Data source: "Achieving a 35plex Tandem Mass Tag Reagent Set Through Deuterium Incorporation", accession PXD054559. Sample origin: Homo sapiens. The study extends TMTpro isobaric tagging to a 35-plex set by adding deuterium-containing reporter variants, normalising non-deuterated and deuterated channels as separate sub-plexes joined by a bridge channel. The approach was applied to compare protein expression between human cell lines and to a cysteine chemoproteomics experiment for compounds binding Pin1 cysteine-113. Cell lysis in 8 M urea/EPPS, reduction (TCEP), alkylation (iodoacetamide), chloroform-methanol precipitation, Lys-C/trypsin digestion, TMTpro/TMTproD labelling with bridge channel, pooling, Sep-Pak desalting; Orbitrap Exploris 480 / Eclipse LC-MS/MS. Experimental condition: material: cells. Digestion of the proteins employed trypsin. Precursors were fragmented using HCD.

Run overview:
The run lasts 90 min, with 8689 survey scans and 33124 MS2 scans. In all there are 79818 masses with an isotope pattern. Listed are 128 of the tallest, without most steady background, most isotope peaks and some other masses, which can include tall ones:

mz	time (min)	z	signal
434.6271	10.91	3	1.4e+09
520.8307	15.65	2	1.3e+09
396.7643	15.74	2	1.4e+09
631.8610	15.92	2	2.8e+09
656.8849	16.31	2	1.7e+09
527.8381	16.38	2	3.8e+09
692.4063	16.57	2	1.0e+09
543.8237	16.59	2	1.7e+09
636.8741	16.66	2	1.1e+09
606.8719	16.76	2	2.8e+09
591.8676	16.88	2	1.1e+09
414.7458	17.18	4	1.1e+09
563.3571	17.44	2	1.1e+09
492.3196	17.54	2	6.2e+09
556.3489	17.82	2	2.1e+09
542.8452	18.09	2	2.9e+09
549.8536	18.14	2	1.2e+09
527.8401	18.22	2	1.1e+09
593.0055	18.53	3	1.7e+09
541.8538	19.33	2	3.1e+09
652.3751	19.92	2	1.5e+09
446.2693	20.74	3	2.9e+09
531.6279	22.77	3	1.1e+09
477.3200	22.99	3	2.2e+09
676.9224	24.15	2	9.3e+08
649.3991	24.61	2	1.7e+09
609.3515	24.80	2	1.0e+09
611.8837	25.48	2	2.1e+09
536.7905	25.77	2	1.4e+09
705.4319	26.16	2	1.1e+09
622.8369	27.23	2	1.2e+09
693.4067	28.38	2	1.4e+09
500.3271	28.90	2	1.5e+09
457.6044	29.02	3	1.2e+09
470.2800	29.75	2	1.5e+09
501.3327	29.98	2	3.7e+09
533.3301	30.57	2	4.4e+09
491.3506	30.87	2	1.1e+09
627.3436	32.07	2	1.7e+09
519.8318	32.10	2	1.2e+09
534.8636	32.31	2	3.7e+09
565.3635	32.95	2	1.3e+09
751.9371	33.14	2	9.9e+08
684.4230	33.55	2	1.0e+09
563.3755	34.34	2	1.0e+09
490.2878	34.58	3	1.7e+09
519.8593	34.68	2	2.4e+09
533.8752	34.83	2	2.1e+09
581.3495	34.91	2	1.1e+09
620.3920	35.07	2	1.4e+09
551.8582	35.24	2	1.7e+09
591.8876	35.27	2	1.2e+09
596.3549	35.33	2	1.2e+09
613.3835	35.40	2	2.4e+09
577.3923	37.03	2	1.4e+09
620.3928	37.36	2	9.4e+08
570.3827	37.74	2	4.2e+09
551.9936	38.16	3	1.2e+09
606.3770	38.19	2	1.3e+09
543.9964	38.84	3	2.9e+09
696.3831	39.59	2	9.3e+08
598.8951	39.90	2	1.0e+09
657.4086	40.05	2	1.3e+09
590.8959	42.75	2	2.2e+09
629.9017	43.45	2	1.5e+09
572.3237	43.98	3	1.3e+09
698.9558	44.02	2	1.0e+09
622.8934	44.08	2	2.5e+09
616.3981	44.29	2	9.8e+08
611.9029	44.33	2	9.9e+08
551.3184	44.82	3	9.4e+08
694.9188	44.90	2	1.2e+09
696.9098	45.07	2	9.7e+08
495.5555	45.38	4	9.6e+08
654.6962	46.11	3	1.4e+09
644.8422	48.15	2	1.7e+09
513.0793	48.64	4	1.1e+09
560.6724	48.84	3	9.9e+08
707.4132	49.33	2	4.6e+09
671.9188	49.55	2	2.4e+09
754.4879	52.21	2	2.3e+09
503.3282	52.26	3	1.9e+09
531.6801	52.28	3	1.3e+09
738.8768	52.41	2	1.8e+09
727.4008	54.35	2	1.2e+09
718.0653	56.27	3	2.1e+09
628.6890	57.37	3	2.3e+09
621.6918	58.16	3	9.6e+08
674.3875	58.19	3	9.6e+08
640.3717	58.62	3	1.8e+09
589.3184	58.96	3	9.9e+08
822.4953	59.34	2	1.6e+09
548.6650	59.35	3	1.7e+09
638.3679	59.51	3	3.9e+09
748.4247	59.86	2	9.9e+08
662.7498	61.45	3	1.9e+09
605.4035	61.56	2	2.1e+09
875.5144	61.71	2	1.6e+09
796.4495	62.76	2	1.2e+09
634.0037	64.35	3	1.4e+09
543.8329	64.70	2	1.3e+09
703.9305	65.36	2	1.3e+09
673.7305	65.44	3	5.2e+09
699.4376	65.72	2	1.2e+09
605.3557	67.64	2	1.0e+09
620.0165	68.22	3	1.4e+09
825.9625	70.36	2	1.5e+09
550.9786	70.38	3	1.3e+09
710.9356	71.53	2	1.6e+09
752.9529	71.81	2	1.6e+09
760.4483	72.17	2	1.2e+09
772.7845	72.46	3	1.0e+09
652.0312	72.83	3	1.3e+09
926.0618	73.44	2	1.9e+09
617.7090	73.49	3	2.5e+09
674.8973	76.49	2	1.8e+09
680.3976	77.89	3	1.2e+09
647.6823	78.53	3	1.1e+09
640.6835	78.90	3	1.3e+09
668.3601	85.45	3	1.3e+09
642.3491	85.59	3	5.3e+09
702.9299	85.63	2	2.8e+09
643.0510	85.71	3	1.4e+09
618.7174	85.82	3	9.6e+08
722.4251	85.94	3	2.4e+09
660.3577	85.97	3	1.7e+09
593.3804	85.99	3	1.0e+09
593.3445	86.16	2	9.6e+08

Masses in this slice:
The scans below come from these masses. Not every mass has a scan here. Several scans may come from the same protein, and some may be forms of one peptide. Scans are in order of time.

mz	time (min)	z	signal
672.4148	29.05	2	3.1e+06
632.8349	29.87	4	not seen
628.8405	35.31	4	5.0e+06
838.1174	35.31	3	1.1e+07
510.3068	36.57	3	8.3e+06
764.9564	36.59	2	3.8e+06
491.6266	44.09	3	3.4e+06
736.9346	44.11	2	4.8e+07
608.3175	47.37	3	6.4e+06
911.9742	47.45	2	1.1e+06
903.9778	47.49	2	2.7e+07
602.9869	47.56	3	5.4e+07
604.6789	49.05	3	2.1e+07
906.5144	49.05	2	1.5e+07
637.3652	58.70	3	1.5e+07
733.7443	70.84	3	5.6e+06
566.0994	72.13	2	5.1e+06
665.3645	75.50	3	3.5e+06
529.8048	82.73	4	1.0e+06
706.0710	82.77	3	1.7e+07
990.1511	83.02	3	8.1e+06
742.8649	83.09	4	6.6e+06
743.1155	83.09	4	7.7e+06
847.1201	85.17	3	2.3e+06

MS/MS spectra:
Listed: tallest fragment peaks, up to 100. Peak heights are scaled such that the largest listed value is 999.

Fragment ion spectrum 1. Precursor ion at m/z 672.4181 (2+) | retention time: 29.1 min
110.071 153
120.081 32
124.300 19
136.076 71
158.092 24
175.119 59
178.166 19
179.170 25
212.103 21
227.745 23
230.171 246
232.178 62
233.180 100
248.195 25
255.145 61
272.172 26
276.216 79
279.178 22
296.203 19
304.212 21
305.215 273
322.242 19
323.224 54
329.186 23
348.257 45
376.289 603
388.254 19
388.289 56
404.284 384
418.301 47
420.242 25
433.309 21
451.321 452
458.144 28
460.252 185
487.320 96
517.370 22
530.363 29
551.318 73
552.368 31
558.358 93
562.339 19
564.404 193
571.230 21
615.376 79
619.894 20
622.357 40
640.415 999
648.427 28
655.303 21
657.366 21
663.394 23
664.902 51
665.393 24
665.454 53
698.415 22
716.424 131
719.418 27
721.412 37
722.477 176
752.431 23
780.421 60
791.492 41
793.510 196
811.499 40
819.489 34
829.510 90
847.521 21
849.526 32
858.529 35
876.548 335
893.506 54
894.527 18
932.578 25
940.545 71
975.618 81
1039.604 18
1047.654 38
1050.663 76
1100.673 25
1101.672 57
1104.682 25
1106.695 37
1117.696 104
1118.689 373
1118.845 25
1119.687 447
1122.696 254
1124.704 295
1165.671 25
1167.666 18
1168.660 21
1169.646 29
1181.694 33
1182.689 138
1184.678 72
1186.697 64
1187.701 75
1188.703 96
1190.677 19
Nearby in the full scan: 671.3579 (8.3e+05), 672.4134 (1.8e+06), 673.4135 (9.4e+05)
Candidate peptides: {"[TMTpro]-VM[Oxidation]AGTLK[TMTpro]": 0.99}
Peak assignments: {"intact tag": 305.22, "a1": 376.29, "y5-18^2+": 388.25, "b1": 404.28, "y1-18": 433.31, "y1": 451.32, "b2-64": 487.32, "b2": 551.32, "b3-64": 558.36, "y2": 564.40, "b4-64": 615.38, "b3": 622.36, "precursor-64^2+": 640.42, "y3-17": 648.43, "y3": 665.45, "b5-64": 716.42, "y4": 722.48, "a5": 752.43, "b5": 780.42, "y5": 793.51, "b6-64": 829.51, "y6-64": 876.55, "b6": 893.51, "y6": 940.55}

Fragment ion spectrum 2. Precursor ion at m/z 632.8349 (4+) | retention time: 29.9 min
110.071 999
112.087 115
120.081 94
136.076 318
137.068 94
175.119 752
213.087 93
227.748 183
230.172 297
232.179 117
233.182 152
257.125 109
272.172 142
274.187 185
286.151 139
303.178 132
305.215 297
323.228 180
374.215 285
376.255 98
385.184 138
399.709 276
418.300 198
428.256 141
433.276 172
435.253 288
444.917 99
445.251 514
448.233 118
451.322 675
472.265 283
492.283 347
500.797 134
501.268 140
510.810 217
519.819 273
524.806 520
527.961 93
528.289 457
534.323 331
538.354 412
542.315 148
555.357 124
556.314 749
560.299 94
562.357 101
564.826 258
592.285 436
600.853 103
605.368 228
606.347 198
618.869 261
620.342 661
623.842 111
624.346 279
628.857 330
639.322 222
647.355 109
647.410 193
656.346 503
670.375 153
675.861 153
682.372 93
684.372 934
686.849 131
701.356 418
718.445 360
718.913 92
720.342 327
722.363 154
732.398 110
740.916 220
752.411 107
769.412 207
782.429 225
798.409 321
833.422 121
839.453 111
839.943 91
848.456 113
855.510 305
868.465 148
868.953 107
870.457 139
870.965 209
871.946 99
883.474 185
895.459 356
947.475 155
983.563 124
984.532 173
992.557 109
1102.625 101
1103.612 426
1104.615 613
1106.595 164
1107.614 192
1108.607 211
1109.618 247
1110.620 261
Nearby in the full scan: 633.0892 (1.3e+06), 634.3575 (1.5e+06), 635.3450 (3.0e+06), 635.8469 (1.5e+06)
Candidate peptides: {"[TMTpro]-QTIAHQQQQLTNLQM[Oxidation]AAQR": 0.90}
Peak assignments: {"H immonium": 110.07, "R-17 immonium": 112.09, "y1": 175.12, "y2-17": 286.15, "y2": 303.18, "intact tag": 305.22, "y3": 374.22, "int(QQQ)": 385.18, "b5^2+": 428.26, "b1": 433.28, "y4": 445.25, "b6^2+": 492.28, "y5-64": 528.29, "b2": 534.32, "b7^2+": 556.31, "y5": 592.29, "b8^2+": 620.34, "b3": 647.41, "y6-64": 656.35, "b9-17^2+": 675.86, "b9^2+": 684.37, "b4": 718.45, "y6": 720.34, "b10-17^2+": 732.40, "b10^2+": 740.92, "b11-18^2+": 782.43, "y7": 833.42, "b12-18^2+": 839.45, "b12-17^2+": 839.94, "b12^2+": 848.46, "b5": 855.51, "y8-64": 883.47, "y8": 947.48, "b6": 983.56}

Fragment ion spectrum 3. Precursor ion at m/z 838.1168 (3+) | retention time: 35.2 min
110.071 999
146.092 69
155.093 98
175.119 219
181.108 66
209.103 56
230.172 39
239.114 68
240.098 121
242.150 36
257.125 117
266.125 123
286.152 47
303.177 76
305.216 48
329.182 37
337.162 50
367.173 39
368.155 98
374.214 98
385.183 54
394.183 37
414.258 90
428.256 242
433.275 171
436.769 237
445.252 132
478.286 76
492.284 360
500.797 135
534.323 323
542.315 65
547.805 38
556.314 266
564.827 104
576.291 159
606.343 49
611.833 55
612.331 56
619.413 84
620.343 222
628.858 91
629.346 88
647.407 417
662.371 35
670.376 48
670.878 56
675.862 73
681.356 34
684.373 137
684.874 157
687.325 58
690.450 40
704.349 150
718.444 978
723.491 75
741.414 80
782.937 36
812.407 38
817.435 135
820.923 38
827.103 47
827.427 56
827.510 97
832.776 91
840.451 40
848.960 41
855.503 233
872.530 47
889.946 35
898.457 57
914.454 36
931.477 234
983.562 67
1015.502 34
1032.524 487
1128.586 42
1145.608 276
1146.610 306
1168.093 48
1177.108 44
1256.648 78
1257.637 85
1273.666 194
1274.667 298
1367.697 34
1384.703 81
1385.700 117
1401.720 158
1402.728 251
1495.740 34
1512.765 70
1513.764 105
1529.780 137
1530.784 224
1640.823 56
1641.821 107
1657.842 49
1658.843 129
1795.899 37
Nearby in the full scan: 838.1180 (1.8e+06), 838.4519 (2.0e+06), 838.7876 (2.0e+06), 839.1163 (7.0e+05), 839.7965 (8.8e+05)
Against scan 2, the neutral mass is about 15.98 Da lighter. The peaks in common include scan 2's b6^2+, b7^2+, b8^2+, b9^2+, y1, y2, y3 and y4. Moved by the same mass: that scan's y5 to 576.29, y6 to 704.35, y7 to 817.44, y8 to 931.48.
Candidate peptides: {"[TMTpro]-QTIAHQQQQLTNLQMAAQR": 0.99}
Peak assignments: {"H immonium": 110.07, "y1": 175.12, "int(AH-28)": 181.11, "int(AH)": 209.10, "int(QL)": 242.15, "int(QQ)": 257.13, "int(HQ)": 266.13, "y2-17": 286.15, "y2": 303.18, "intact tag": 305.22, "int(LTN)": 329.18, "int(AHQ)": 337.16, "y3": 374.21, "int(QQQ)": 385.18, "int(HQQ)": 394.18, "b5^2+": 428.26, "b1": 433.28, "y4": 445.25, "b6^2+": 492.28, "b2": 534.32, "b7-17^2+": 547.81, "b7^2+": 556.31, "y5": 576.29, "b8-17^2+": 611.83, "b8-17^2+ M+1": 612.33, "a3": 619.41, "b8^2+": 620.34, "b3": 647.41, "b9-17^2+": 675.86, "b9^2+": 684.37, "b9^2+ M+1": 684.87, "y6-17": 687.33, "a4": 690.45, "y6": 704.35, "b4": 718.44, "y7": 817.44, "y14-17^2+": 820.92, "a5": 827.51, "b5": 855.50, "y8-17": 914.45, "y8": 931.48, "b6": 983.56, "y9-17": 1015.50, "y9": 1032.52, "y10-17": 1128.59, "y10": 1145.61, "y10 M+1": 1146.61, "y11-17": 1256.65, "y11": 1273.67, "y11 M+1": 1274.67, "y12-17": 1384.70, "y12-17 M+1": 1385.70, "y12": 1401.72, "y12 M+1": 1402.73, "y13-17": 1512.77, "y13-17 M+1": 1513.76, "y13": 1529.78, "y13 M+1": 1530.78, "y14-17": 1640.82, "y14-17 M+1": 1641.82, "y14": 1657.84}

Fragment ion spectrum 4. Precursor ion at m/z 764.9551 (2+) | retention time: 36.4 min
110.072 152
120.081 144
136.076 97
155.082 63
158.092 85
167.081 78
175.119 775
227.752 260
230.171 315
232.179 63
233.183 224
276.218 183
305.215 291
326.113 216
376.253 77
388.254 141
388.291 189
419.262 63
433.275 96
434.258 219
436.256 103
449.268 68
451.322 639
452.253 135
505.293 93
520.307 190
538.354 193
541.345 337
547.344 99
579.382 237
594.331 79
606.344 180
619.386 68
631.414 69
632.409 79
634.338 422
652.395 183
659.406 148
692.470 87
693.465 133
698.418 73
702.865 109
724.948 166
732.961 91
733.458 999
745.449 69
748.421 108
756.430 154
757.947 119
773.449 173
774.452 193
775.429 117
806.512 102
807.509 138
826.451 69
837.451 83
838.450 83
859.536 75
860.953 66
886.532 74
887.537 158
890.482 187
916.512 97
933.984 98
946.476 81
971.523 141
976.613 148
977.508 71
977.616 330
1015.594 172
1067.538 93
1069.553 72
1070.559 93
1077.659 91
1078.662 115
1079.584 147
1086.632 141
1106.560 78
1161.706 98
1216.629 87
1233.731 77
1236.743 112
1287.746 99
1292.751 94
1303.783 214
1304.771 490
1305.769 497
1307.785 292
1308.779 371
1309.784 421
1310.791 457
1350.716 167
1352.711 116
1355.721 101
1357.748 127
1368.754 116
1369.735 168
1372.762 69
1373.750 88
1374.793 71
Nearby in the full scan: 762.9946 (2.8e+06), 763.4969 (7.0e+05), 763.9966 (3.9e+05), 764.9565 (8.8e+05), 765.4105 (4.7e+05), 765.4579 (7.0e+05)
Candidate peptides: {"[TMTpro]-M[Oxidation]TGLNLQK[TMTpro]": 0.90}
Peak assignments: {"intact tag": 305.22, "y1": 451.32, "b1": 452.25, "y2": 579.38, "b4-64": 659.41, "y3": 692.47, "precursor-64^2+": 732.96, "b5-64": 773.45, "y4": 806.51, "b5": 837.45, "b5 M+1": 838.45, "b6-64": 886.53, "y6": 976.61, "y7": 1077.66, "y7 M+1": 1078.66}

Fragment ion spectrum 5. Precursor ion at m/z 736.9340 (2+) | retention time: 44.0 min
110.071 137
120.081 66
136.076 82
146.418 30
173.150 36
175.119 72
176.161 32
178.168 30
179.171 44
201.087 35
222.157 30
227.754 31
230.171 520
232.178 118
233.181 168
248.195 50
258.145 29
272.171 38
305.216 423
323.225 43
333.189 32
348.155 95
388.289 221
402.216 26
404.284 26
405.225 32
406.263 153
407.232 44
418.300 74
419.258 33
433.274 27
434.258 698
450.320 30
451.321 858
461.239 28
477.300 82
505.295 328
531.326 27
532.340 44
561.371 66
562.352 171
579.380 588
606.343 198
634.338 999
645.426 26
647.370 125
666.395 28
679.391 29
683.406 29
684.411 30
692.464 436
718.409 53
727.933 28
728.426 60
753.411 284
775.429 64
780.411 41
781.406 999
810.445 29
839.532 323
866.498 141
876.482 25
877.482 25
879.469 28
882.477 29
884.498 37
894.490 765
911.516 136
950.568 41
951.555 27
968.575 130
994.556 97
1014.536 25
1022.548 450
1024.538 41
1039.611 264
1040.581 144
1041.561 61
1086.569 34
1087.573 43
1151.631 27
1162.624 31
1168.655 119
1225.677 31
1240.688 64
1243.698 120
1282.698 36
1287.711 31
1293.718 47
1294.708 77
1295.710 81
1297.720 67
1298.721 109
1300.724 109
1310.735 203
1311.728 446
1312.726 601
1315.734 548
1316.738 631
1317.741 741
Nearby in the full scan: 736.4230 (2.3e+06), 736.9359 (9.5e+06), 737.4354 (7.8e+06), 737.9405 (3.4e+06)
Candidate peptides: {"[TMTpro]-EAEFLQK[TMTpro]": 0.99}
Peak assignments: {"F immonium": 120.08, "int(AE)": 201.09, "intact tag": 305.22, "int(AEF)": 348.16, "a1": 406.26, "b1": 434.26, "y1": 451.32, "int(AEFL)": 461.24, "a2": 477.30, "b2": 505.30, "y2-18": 561.37, "y2-17": 562.35, "y2": 579.38, "a3": 606.34, "b3": 634.34, "y3": 692.46, "precursor-18^2+": 727.93, "precursor-17^2+": 728.43, "a4": 753.41, "b4": 781.41, "y4": 839.53, "a5": 866.50, "b5-18": 876.48, "b5-18 M+1": 877.48, "b5": 894.49, "y5-18": 950.57, "y5-17": 951.56, "y5": 968.58, "a6": 994.56, "b6": 1022.55, "y6": 1039.61}

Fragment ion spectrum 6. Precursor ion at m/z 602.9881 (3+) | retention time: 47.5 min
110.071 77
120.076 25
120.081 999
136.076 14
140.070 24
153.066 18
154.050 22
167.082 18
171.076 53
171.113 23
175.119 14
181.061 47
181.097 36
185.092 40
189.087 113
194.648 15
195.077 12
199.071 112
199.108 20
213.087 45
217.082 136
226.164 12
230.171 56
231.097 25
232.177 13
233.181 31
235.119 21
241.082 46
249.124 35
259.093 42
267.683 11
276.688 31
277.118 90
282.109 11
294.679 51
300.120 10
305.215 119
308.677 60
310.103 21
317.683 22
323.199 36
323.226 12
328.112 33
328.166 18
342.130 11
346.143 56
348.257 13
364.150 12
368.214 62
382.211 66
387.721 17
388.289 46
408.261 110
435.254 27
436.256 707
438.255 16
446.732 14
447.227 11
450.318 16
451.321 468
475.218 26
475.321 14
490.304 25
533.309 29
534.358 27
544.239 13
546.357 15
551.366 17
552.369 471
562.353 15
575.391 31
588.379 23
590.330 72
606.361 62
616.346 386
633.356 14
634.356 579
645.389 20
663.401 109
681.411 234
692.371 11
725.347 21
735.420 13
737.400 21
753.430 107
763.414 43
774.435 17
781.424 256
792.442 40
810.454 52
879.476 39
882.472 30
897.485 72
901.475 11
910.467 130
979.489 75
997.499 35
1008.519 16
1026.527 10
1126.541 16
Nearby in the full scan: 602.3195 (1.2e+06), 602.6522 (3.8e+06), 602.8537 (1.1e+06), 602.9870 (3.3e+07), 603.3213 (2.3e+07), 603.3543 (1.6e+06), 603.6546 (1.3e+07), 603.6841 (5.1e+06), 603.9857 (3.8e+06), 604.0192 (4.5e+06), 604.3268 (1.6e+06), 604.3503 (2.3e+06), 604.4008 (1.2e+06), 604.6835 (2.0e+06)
Candidate peptides: {"[TMTpro]-MPTFESEETK[TMTpro]": 0.99}
Peak assignments: {"F immonium": 120.08, "int(PT-28)": 171.11, "int(PT-18)": 181.10, "int(ES-28)": 189.09, "int(ES-18)": 199.07, "int(PT)": 199.11, "int(ET-18)": 213.09, "int(ES)": 217.08, "y1^2+": 226.16, "int(ET)": 231.10, "int(EE-18)": 241.08, "int(TF)": 249.12, "int(EE)": 259.09, "y2-18^2+": 267.68, "y2^2+": 276.69, "int(FE)": 277.12, "intact tag": 305.22, "int(FES)": 364.15, "a1": 408.26, "b1": 436.26, "y1": 451.32, "int(PTFE)": 475.22, "b2": 533.31, "y2-18": 534.36, "y2": 552.37, "a3": 606.36, "b3-18": 616.35, "b3": 634.36, "y3-18": 663.40, "y3": 681.41, "a4": 753.43, "b4-18": 763.41, "b4": 781.42, "y4-18": 792.44, "y4": 810.45, "y5-18": 879.48, "a5": 882.47, "y5": 897.49, "b5": 910.47, "b6-18": 979.49, "b6": 997.50, "y6-18": 1008.52, "y6": 1026.53, "b7": 1126.54}

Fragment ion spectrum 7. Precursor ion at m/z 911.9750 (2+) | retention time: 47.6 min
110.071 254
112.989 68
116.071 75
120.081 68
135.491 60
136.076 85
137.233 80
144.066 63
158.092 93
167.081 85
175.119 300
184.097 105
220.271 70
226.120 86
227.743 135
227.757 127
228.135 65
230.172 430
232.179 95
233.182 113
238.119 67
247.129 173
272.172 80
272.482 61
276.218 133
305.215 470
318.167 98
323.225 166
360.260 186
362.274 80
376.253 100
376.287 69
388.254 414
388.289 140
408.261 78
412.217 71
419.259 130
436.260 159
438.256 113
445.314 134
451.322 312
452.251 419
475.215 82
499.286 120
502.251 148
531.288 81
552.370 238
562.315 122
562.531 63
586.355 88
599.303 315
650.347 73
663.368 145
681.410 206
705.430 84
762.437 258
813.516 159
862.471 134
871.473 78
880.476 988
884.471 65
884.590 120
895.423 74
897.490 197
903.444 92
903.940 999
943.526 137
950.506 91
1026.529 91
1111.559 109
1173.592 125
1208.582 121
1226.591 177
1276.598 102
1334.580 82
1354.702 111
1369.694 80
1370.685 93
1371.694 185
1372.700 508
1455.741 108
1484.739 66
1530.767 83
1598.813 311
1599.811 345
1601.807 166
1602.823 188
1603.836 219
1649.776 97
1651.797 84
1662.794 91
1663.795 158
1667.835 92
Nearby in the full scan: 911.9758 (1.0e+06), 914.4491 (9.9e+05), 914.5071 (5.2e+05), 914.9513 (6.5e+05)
Against scan 6, this peptide measures about 15.99 Da heavier. The peaks in common include scan 6's y1, y2, y3, y5 and y6. Moved by the same mass: that scan's b1 to 452.25, b3 to 650.35.
Candidate peptides: {"[TMTpro]-M[Oxidation]PTFESEETK[TMTpro]": 0.90}
Peak assignments: {"F immonium": 120.08, "intact tag": 305.22, "y1": 451.32, "b1": 452.25, "b2-18": 531.29, "y2": 552.37, "b3-64": 586.36, "b3": 650.35, "y3": 681.41, "y5": 897.49, "precursor-17^2+": 903.44, "y6": 1026.53, "y7": 1173.59, "y9": 1371.69}

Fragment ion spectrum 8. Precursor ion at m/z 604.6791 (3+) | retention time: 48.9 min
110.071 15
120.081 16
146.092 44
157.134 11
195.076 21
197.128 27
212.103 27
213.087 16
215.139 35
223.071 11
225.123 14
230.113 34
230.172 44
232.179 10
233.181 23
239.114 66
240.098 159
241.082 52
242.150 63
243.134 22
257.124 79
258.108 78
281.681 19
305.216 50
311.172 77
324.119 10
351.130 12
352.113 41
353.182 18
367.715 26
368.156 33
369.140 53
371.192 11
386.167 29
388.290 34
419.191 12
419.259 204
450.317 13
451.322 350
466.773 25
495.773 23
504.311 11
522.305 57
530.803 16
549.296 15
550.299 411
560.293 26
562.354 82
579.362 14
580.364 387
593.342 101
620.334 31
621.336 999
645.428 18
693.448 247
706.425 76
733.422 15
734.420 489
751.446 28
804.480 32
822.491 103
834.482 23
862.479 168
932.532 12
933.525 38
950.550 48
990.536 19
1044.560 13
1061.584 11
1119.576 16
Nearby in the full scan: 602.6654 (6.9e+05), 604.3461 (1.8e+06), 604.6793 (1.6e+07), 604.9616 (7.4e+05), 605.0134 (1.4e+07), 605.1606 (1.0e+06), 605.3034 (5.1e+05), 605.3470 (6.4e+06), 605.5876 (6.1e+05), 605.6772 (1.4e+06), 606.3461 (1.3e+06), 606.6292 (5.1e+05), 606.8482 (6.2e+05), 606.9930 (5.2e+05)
Candidate peptides: {"[TMTpro]-NMAIQQELEK[TMTpro]": 0.99}
Peak assignments: {"int(EL-28)": 215.14, "int(EL-18)": 225.12, "int(QE-28)": 230.11, "int(QE-18)": 240.10, "int(IQ)": 242.15, "int(EL)": 243.13, "int(QQ)": 257.12, "int(QE)": 258.11, "y2-18^2+": 281.68, "intact tag": 305.22, "int(QEL-18)": 353.18, "int(QQE-18)": 368.16, "int(QEL)": 371.19, "int(QQE)": 386.17, "b1": 419.26, "y1": 451.32, "y5-18^2+": 466.77, "a2": 522.31, "y6-18^2+": 530.80, "b2": 550.30, "y2-18": 562.35, "y2": 580.36, "a3": 593.34, "b3": 621.34, "y3": 693.45, "a4": 706.43, "b4": 734.42, "y4-18": 804.48, "y4": 822.49, "a5": 834.48, "b5": 862.48, "y5-18": 932.53, "y5-17": 933.53, "y5": 950.55, "b6": 990.54, "y6-17": 1061.58, "b7": 1119.58}

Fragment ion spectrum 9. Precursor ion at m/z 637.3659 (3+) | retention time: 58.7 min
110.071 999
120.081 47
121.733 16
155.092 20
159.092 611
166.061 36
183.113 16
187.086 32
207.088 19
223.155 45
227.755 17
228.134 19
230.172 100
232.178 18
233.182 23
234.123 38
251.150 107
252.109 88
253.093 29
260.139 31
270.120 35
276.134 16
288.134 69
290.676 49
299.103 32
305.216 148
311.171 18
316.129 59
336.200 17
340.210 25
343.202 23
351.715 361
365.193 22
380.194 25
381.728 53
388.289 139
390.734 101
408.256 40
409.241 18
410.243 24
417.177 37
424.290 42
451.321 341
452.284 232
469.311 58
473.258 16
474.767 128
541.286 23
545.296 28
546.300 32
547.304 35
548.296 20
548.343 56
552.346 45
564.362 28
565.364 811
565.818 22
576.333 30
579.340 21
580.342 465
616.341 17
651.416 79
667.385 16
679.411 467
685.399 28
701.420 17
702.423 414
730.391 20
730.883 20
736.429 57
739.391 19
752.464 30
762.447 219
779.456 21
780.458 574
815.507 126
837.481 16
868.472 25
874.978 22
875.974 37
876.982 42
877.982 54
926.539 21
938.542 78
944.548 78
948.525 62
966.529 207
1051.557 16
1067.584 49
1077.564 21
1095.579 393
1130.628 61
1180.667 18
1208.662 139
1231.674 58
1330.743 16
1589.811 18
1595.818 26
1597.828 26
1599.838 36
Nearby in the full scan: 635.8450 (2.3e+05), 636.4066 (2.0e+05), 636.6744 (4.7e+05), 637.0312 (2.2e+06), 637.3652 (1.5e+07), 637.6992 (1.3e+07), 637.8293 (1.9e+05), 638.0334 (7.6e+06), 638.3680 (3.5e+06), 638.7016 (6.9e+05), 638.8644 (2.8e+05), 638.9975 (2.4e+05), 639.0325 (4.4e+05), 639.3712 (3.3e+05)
Candidate peptides: {"[TMTpro]-FQVTWELHNK[TMTpro]": 0.99}
Peak assignments: {"H immonium": 110.07, "F immonium": 120.08, "W immonium": 159.09, "int(LH-28)": 223.16, "int(QV)": 228.13, "int(LH)": 251.15, "int(HN)": 252.11, "int(TW-28)": 260.14, "int(TW)": 288.13, "intact tag": 305.22, "int(WE)": 316.13, "y3-17^2+": 343.20, "y3^2+": 351.72, "int(LHN)": 365.19, "int(ELH)": 380.19, "y4^2+": 408.26, "int(TWE)": 417.18, "a1": 424.29, "y1": 451.32, "b1": 452.28, "a2": 552.35, "y2": 565.36, "y6^2+": 565.82, "b2": 580.34, "y7^2+": 616.34, "a3": 651.42, "b3": 679.41, "y3-17": 685.40, "y3": 702.42, "b9^2+": 730.39, "a4": 752.46, "b4-18": 762.45, "b4": 780.46, "y4": 815.51, "y5-18": 926.54, "a5": 938.54, "y5": 944.55, "b5-18": 948.53, "b5": 966.53, "a6": 1067.58, "b6-18": 1077.56, "b6": 1095.58, "y6": 1130.63, "a7": 1180.67, "b7": 1208.66, "y7": 1231.67, "y8": 1330.74}

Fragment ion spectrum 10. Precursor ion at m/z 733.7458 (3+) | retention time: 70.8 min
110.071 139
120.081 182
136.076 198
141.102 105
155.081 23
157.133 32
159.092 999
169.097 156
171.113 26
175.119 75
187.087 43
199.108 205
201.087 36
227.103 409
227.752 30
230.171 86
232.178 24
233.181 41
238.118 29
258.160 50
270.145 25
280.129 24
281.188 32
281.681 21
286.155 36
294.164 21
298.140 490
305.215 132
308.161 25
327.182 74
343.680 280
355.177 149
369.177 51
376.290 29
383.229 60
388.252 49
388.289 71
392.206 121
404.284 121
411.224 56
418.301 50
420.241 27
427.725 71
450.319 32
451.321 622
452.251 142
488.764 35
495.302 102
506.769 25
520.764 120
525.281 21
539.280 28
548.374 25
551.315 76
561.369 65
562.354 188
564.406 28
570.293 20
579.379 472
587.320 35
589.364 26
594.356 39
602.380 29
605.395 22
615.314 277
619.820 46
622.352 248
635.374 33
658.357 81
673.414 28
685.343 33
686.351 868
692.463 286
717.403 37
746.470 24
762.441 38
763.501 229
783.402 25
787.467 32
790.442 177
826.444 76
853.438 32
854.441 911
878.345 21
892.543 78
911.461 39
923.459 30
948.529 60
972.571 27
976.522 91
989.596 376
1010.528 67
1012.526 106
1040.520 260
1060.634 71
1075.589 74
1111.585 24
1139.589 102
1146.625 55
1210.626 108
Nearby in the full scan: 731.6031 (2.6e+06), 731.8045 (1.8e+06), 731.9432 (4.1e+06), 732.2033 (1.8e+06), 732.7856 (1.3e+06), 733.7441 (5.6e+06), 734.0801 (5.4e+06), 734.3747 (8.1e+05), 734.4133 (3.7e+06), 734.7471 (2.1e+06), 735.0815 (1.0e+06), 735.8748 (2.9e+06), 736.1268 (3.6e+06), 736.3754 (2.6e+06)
Candidate peptides: {"[TMTpro]-M[Oxidation]YAPAWVAPEALQK[TMTpro]": 0.99}
Peak assignments: {"Y immonium": 136.08, "int(AP-28)": 141.10, "W immonium": 159.09, "int(AP)": 169.10, "int(VA)": 171.11, "int(PE-28)": 199.11, "int(EA)": 201.09, "int(PE)": 227.10, "int(WV-28)": 258.16, "int(APE-18)": 280.13, "y2-17^2+": 281.68, "int(WV)": 286.16, "int(APE)": 298.14, "intact tag": 305.22, "int(PAW)": 355.18, "int(APEA)": 369.18, "int(PEAL)": 411.22, "y1": 451.32, "b1": 452.25, "y6^2+": 495.30, "int(PAWVA)": 525.28, "int(PEALQ)": 539.28, "b2-64": 551.32, "y2-18": 561.37, "y2-17": 562.35, "y2": 579.38, "a2": 587.32, "b2": 615.31, "b3-64": 622.35, "a3": 658.36, "b3": 686.35, "y3": 692.46, "y4-17": 746.47, "y4": 763.50, "b4": 783.40, "b5-64": 790.44, "a5": 826.44, "b5": 854.44, "y5": 892.54, "y6-17": 972.57, "b6-64": 976.52, "y6": 989.60, "a6": 1012.53, "b6": 1040.52, "y7": 1060.63, "b7-64": 1075.59, "b7": 1139.59, "b8-64": 1146.63, "b8": 1210.63}

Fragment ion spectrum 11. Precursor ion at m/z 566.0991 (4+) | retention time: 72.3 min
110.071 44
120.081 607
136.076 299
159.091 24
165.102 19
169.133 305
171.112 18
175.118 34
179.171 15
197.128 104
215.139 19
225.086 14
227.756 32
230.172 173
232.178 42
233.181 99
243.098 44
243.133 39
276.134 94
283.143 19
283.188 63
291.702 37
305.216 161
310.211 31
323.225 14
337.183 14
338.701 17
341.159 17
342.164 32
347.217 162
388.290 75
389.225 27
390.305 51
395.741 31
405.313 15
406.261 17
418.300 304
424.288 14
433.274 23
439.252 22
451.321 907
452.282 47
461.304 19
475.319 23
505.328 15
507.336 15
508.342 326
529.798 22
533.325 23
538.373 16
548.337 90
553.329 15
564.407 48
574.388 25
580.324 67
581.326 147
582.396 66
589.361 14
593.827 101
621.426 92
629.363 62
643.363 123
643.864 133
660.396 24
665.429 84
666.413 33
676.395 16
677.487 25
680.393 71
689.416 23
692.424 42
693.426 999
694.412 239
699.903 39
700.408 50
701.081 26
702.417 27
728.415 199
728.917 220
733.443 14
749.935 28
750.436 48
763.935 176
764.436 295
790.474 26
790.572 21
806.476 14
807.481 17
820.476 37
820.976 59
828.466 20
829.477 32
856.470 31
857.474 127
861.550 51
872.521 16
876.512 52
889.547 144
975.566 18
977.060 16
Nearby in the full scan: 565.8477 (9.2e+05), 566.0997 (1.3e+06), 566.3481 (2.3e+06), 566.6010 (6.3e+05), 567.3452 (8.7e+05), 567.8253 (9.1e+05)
Candidate peptides: no peptide assigned

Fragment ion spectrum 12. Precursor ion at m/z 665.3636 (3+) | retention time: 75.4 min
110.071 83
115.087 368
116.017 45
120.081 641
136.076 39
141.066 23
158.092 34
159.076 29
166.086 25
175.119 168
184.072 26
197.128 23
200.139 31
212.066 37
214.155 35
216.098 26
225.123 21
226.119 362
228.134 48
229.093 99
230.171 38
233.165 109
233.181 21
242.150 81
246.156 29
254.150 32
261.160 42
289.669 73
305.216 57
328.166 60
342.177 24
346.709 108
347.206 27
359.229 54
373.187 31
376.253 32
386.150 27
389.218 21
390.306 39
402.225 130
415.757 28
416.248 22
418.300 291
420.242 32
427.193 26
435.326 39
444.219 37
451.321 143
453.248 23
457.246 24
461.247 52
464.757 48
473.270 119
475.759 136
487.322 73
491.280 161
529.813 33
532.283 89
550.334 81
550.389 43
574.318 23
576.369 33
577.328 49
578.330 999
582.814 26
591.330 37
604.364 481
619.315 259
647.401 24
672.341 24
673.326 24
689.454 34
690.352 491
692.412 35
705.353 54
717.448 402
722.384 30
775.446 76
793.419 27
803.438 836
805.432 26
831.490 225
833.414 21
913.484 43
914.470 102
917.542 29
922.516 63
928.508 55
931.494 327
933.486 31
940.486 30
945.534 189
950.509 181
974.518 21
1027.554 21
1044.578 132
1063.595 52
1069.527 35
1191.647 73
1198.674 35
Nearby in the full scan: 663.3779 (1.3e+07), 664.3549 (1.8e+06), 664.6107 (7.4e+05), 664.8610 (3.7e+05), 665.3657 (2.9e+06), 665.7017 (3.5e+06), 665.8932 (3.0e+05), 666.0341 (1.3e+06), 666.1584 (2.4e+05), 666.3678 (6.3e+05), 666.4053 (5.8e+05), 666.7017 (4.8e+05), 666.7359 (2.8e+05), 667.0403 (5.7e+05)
Candidate peptides: {"[TMTpro]-LC[Carbamidomethyl]PQFLQLASANTAR": 0.99}
Peak assignments: {"F immonium": 120.08, "int(AS-18)": 141.07, "y1-17": 158.09, "int(AS)": 159.08, "y1": 175.12, "int(LQ-28)": 214.16, "int(NT)": 216.10, "int(PQ)": 226.12, "int(FL-28)": 233.17, "int(LQ)": 242.15, "y2": 246.16, "int(FL)": 261.16, "intact tag": 305.22, "y3": 347.21, "int(PQF)": 373.19, "int(C[Carbamidomethyl]PQ)": 386.15, "int(QFL)": 389.22, "a1": 390.31, "y8^2+": 402.23, "b1": 418.30, "y4-17": 444.22, "y9-18^2+": 457.25, "y4": 461.25, "y5": 532.28, "a2": 550.33, "b2": 578.33, "y6": 619.32, "y7-18": 672.34, "y7-17": 673.33, "y7": 690.35, "a4": 775.45, "b4": 803.44, "y9-18": 913.48, "y9-17": 914.47, "a5": 922.52, "y9": 931.49, "b5-17": 933.49, "b5": 950.51, "y10-17": 1027.55, "y10": 1044.58, "b6": 1063.60, "b7": 1191.65}

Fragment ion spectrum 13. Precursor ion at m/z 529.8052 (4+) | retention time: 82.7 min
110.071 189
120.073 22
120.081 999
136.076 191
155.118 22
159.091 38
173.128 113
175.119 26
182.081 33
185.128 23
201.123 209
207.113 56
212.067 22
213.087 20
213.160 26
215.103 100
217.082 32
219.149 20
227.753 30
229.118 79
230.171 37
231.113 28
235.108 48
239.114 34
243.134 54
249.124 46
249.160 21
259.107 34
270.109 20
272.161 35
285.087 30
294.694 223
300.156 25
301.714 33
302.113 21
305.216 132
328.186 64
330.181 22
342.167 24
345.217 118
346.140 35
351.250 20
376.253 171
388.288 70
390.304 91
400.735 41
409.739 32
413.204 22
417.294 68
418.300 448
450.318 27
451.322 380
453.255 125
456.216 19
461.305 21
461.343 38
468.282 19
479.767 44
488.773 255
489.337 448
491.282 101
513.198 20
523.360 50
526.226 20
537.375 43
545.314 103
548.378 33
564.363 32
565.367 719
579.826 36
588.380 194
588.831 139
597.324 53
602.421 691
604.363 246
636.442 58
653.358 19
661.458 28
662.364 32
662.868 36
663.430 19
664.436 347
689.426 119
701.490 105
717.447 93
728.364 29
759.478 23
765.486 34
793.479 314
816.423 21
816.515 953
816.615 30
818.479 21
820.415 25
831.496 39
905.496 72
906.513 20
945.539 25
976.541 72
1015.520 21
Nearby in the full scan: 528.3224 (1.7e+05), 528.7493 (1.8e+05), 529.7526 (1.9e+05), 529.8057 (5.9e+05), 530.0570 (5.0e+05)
Candidate peptides: {"[TMTpro]-IFVEFSIASETHK[TMTpro]": 0.99}
Peak assignments: {"H immonium": 110.07, "F immonium": 120.08, "int(SI-28)": 173.13, "int(IA)": 185.13, "int(SI)": 201.12, "int(FS-28)": 207.11, "int(SE)": 217.08, "int(VE)": 229.12, "int(FS)": 235.11, "int(TH)": 239.11, "int(SIA)": 272.16, "y2^2+": 294.69, "intact tag": 305.22, "y3^2+": 345.22, "a1": 390.30, "y4-18^2+": 400.74, "y4^2+": 409.74, "b1": 418.30, "y1": 451.32, "y5^2+": 453.26, "y6-18^2+": 479.77, "y6^2+": 488.77, "a2": 537.38, "y7^2+": 545.31, "b2": 565.37, "y8-18^2+": 579.83, "y2": 588.38, "y8^2+": 588.83, "a3": 636.44, "y9-18^2+": 653.36, "y9^2+": 662.36, "y9^2+ M+1": 662.87, "b3": 664.44, "y3": 689.43, "a4": 765.49, "b4": 793.48, "y5": 905.50, "y6": 976.54}

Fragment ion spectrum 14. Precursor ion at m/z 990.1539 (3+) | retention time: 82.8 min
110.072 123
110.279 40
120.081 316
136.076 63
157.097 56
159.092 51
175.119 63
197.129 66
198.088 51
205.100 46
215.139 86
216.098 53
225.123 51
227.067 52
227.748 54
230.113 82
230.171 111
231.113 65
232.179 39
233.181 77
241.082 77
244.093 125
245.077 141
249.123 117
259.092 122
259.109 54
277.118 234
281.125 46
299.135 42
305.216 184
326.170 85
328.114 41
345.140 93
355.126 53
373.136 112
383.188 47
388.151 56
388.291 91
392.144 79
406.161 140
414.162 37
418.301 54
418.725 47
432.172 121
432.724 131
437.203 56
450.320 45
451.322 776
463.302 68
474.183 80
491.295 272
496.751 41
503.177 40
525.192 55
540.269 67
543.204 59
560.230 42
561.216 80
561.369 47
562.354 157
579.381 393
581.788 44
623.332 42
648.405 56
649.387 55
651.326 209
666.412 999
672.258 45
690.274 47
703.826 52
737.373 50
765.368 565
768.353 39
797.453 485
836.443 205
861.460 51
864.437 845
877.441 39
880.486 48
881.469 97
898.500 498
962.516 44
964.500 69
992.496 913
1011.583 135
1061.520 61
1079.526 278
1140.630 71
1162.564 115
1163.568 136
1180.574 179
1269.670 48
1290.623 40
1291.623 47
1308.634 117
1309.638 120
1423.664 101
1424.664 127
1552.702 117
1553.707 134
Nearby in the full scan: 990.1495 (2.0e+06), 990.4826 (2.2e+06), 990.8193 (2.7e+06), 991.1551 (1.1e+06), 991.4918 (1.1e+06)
Candidate peptides: {"[TMTpro]-WC[Carbamidomethyl]NVQSTQDEFEELTMSQK[TMTpro]": 0.99}
Peak assignments: {"F immonium": 120.08, "W immonium": 159.09, "int(LT-18)": 197.13, "int(QS-18)": 198.09, "int(LT)": 215.14, "int(QS)": 216.10, "int(DE-18)": 227.07, "int(TQ)": 230.11, "int(EE-18)": 241.08, "int(QD)": 244.09, "int(DE)": 245.08, "int(EF-28)": 249.12, "int(EE)": 259.09, "int(EF-18)": 259.11, "int(EF)": 277.12, "intact tag": 305.22, "int(TQD)": 345.14, "int(QDE-18)": 355.13, "int(QDE)": 373.14, "int(EFE-18)": 388.15, "int(DEF)": 392.14, "int(EFE)": 406.16, "int(STQD)": 432.17, "y1": 451.32, "a1": 463.30, "int(TQDE)": 474.18, "b1": 491.30, "y2-18": 561.37, "y2-17": 562.35, "y2": 579.38, "a2": 623.33, "y3-18": 648.41, "y3-17": 649.39, "b2": 651.33, "y3": 666.41, "a3": 737.37, "b3": 765.37, "y4": 797.45, "a4": 836.44, "b4": 864.44, "y5-18": 880.49, "y5-17": 881.47, "y5": 898.50, "a5": 964.50, "b5": 992.50, "y6": 1011.58, "b6-18": 1061.52, "b6": 1079.53, "y7": 1140.63, "b7-18": 1162.56, "b7-18 M+1": 1163.57, "b7": 1180.57, "y8": 1269.67, "b8-18": 1290.62, "b8-18 M+1": 1291.62, "b8": 1308.63, "b8 M+1": 1309.64, "b9": 1423.66, "b9 M+1": 1424.66, "b10": 1552.70, "b10 M+1": 1553.71}

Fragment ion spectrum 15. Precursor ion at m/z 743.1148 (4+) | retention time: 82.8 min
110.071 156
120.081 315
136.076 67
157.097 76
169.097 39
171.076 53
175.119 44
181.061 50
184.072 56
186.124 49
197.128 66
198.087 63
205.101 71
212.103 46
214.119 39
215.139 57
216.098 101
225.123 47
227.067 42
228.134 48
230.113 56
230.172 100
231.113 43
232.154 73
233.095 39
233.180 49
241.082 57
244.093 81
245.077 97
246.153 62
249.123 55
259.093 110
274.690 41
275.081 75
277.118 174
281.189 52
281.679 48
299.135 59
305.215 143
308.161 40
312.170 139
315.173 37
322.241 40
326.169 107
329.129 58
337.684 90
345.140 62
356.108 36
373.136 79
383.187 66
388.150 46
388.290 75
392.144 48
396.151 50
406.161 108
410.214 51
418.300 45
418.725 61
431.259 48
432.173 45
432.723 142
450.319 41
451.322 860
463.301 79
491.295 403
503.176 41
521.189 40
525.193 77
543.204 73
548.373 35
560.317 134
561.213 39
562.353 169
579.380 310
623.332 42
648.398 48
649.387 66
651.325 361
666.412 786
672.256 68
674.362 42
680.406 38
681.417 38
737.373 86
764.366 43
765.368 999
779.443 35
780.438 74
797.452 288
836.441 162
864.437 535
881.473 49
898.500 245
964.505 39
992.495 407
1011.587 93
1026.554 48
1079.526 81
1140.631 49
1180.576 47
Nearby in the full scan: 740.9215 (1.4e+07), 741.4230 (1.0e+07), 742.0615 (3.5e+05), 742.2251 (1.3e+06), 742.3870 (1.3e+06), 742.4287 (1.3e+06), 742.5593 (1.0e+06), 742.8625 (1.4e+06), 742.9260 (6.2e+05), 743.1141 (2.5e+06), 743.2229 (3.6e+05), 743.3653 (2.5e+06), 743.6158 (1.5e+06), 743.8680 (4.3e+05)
Candidate peptides: {"[TMTpro]-WC[Carbamidomethyl]NVQSTQDEFEELTMSQK[TMTpro] with an M+1 precursor": 0.98}
Peak assignments: {"F immonium": 120.08, "int(NV-28)": 186.12, "int(LT-18)": 197.13, "int(QS-18)": 198.09, "int(TM-28)": 205.10, "int(TQ-18)": 212.10, "int(NV)": 214.12, "int(LT)": 215.14, "int(QS)": 216.10, "int(DE-18)": 227.07, "int(VQ)": 228.13, "int(TQ)": 230.11, "int(TM)": 233.10, "int(EE-18)": 241.08, "int(QD)": 244.09, "int(DE)": 245.08, "int(EF-28)": 249.12, "int(EE)": 259.09, "int(C[Carbamidomethyl]N)": 275.08, "int(EF)": 277.12, "y2-17^2+": 281.68, "intact tag": 305.22, "int(TQD)": 345.14, "int(QDE)": 373.14, "int(EFE-18)": 388.15, "int(DEF)": 392.14, "int(EFE)": 406.16, "int(STQD)": 432.17, "y1": 451.32, "a1": 463.30, "b1": 491.30, "int(DEFE)": 521.19, "y2-17": 562.35, "y2": 579.38, "a2": 623.33, "y3-18": 648.40, "y3-17": 649.39, "b2": 651.33, "y3": 666.41, "a3": 737.37, "b3": 765.37, "y4-18": 779.44, "y4": 797.45, "a4": 836.44, "b4": 864.44, "y5-17": 881.47, "y5": 898.50, "a5": 964.51, "b5": 992.50, "y6": 1011.59, "b6": 1079.53, "y7": 1140.63, "b7": 1180.58}

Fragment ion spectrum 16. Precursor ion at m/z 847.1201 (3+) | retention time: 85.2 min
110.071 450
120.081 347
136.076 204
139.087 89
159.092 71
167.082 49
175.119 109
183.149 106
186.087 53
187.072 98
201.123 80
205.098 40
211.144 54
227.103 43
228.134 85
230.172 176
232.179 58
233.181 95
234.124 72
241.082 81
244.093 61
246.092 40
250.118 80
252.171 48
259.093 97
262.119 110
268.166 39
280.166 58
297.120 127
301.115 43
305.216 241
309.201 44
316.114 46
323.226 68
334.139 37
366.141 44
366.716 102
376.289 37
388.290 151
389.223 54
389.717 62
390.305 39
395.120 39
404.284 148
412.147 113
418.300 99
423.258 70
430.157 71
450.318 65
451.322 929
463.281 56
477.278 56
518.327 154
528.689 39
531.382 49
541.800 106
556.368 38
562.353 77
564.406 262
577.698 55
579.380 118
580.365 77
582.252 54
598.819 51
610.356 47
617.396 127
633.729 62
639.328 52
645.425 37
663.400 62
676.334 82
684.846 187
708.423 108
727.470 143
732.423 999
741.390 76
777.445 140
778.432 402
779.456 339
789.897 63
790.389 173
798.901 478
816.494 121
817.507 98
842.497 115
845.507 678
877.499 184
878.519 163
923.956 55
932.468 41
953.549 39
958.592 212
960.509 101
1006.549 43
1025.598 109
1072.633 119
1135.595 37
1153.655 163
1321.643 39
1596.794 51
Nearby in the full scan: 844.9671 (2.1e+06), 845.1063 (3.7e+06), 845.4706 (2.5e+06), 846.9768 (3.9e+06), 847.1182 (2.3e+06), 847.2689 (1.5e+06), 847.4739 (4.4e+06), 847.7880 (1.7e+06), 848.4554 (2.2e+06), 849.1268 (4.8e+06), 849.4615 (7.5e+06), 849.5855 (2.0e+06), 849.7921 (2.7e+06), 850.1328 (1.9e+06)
Candidate peptides: {"[TMTpro]-VNVDIINFGEEEVNT[Dehydrated]EK[TMTpro]": 0.85}
Peak assignments: {"F immonium": 120.08, "intact tag": 305.22, "int(GEE)": 316.11, "int(FGE)": 334.14, "a1": 376.29, "y4^2+": 389.22, "b1": 404.28, "y1": 451.32, "b2": 518.33, "y2-18": 562.35, "y2": 580.37, "b3": 617.40, "y3": 663.40, "b4": 732.42, "y4": 777.45, "a5": 817.51, "b5": 845.51, "b6": 958.59, "b7": 1072.63}

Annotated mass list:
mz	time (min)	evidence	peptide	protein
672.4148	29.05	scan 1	[TMTpro]-VM[Oxidation]AGTLK[TMTpro]	PES1
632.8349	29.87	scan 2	[TMTpro]-QTIAHQQQQLTNLQM[Oxidation]AAQR	a variant or close relative of PUF60
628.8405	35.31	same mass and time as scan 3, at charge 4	[TMTpro]-QTIAHQQQQLTNLQMAAQR	a variant or close relative of PUF60
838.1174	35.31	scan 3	[TMTpro]-QTIAHQQQQLTNLQMAAQR	a variant or close relative of PUF60
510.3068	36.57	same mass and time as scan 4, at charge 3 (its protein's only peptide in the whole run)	[TMTpro]-M[Oxidation]TGLNLQK[TMTpro]	MRPS22 (rests on one peptide)
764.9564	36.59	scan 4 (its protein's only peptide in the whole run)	[TMTpro]-M[Oxidation]TGLNLQK[TMTpro]	MRPS22 (rests on one peptide)
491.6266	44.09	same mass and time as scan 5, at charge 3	[TMTpro]-EAEFLQK[TMTpro]	PIPSL (or a close relative)
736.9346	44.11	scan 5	[TMTpro]-EAEFLQK[TMTpro]	PIPSL (or a close relative)
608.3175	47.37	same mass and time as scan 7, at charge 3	[TMTpro]-M[Oxidation]PTFESEETK[TMTpro]	STRN3
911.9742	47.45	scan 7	[TMTpro]-M[Oxidation]PTFESEETK[TMTpro]	STRN3
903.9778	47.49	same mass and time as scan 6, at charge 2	[TMTpro]-MPTFESEETK[TMTpro]	STRN3
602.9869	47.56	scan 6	[TMTpro]-MPTFESEETK[TMTpro]	STRN3
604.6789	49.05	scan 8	[TMTpro]-NMAIQQELEK[TMTpro]	STAMBP
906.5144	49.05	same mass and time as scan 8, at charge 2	[TMTpro]-NMAIQQELEK[TMTpro]	STAMBP
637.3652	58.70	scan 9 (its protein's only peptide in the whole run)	[TMTpro]-FQVTWELHNK[TMTpro]	FAM193A (or a close relative) (rests on one peptide)
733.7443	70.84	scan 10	[TMTpro]-M[Oxidation]YAPAWVAPEALQK[TMTpro]	ILK
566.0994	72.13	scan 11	no label	-
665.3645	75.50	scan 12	[TMTpro]-LC[Carbamidomethyl]PQFLQLASANTAR	STAMBP
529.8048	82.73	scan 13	[TMTpro]-IFVEFSIASETHK[TMTpro]	PUF60
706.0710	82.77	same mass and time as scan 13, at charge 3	[TMTpro]-IFVEFSIASETHK[TMTpro]	PUF60
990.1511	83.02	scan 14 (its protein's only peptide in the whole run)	[TMTpro]-WC[Carbamidomethyl]NVQSTQDEFEELTMSQK[TMTpro]	DCK (rests on one peptide)
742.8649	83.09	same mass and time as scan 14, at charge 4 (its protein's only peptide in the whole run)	[TMTpro]-WC[Carbamidomethyl]NVQSTQDEFEELTMSQK[TMTpro]	DCK (rests on one peptide)
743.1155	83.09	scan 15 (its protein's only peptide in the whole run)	[TMTpro]-WC[Carbamidomethyl]NVQSTQDEFEELTMSQK[TMTpro] with an M+1 precursor	DCK (rests on one peptide)
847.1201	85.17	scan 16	[TMTpro]-VNVDIINFGEEEVNT[Dehydrated]EK[TMTpro]	PIPSL (or a close relative)

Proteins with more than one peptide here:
- Scans 2, 3 and 13: 2 peptides of Poly(U)-binding-splicing factor PUF60 (PUF60, Q9UHX1) or of its close relatives.
- Scans 5 and 16: 2 peptides of Putative PIP5K1A and PSMD4-like protein (PIPSL, A2A3N6). These scans cover residues 147-153 and 621-637 of its 862 residues. Each could also come from a close relative.
- Scans 8 and 12: 2 peptides of STAM-binding protein (STAMBP, O95630). These scans cover residues 135-144 and 263-277 of its 424 residues.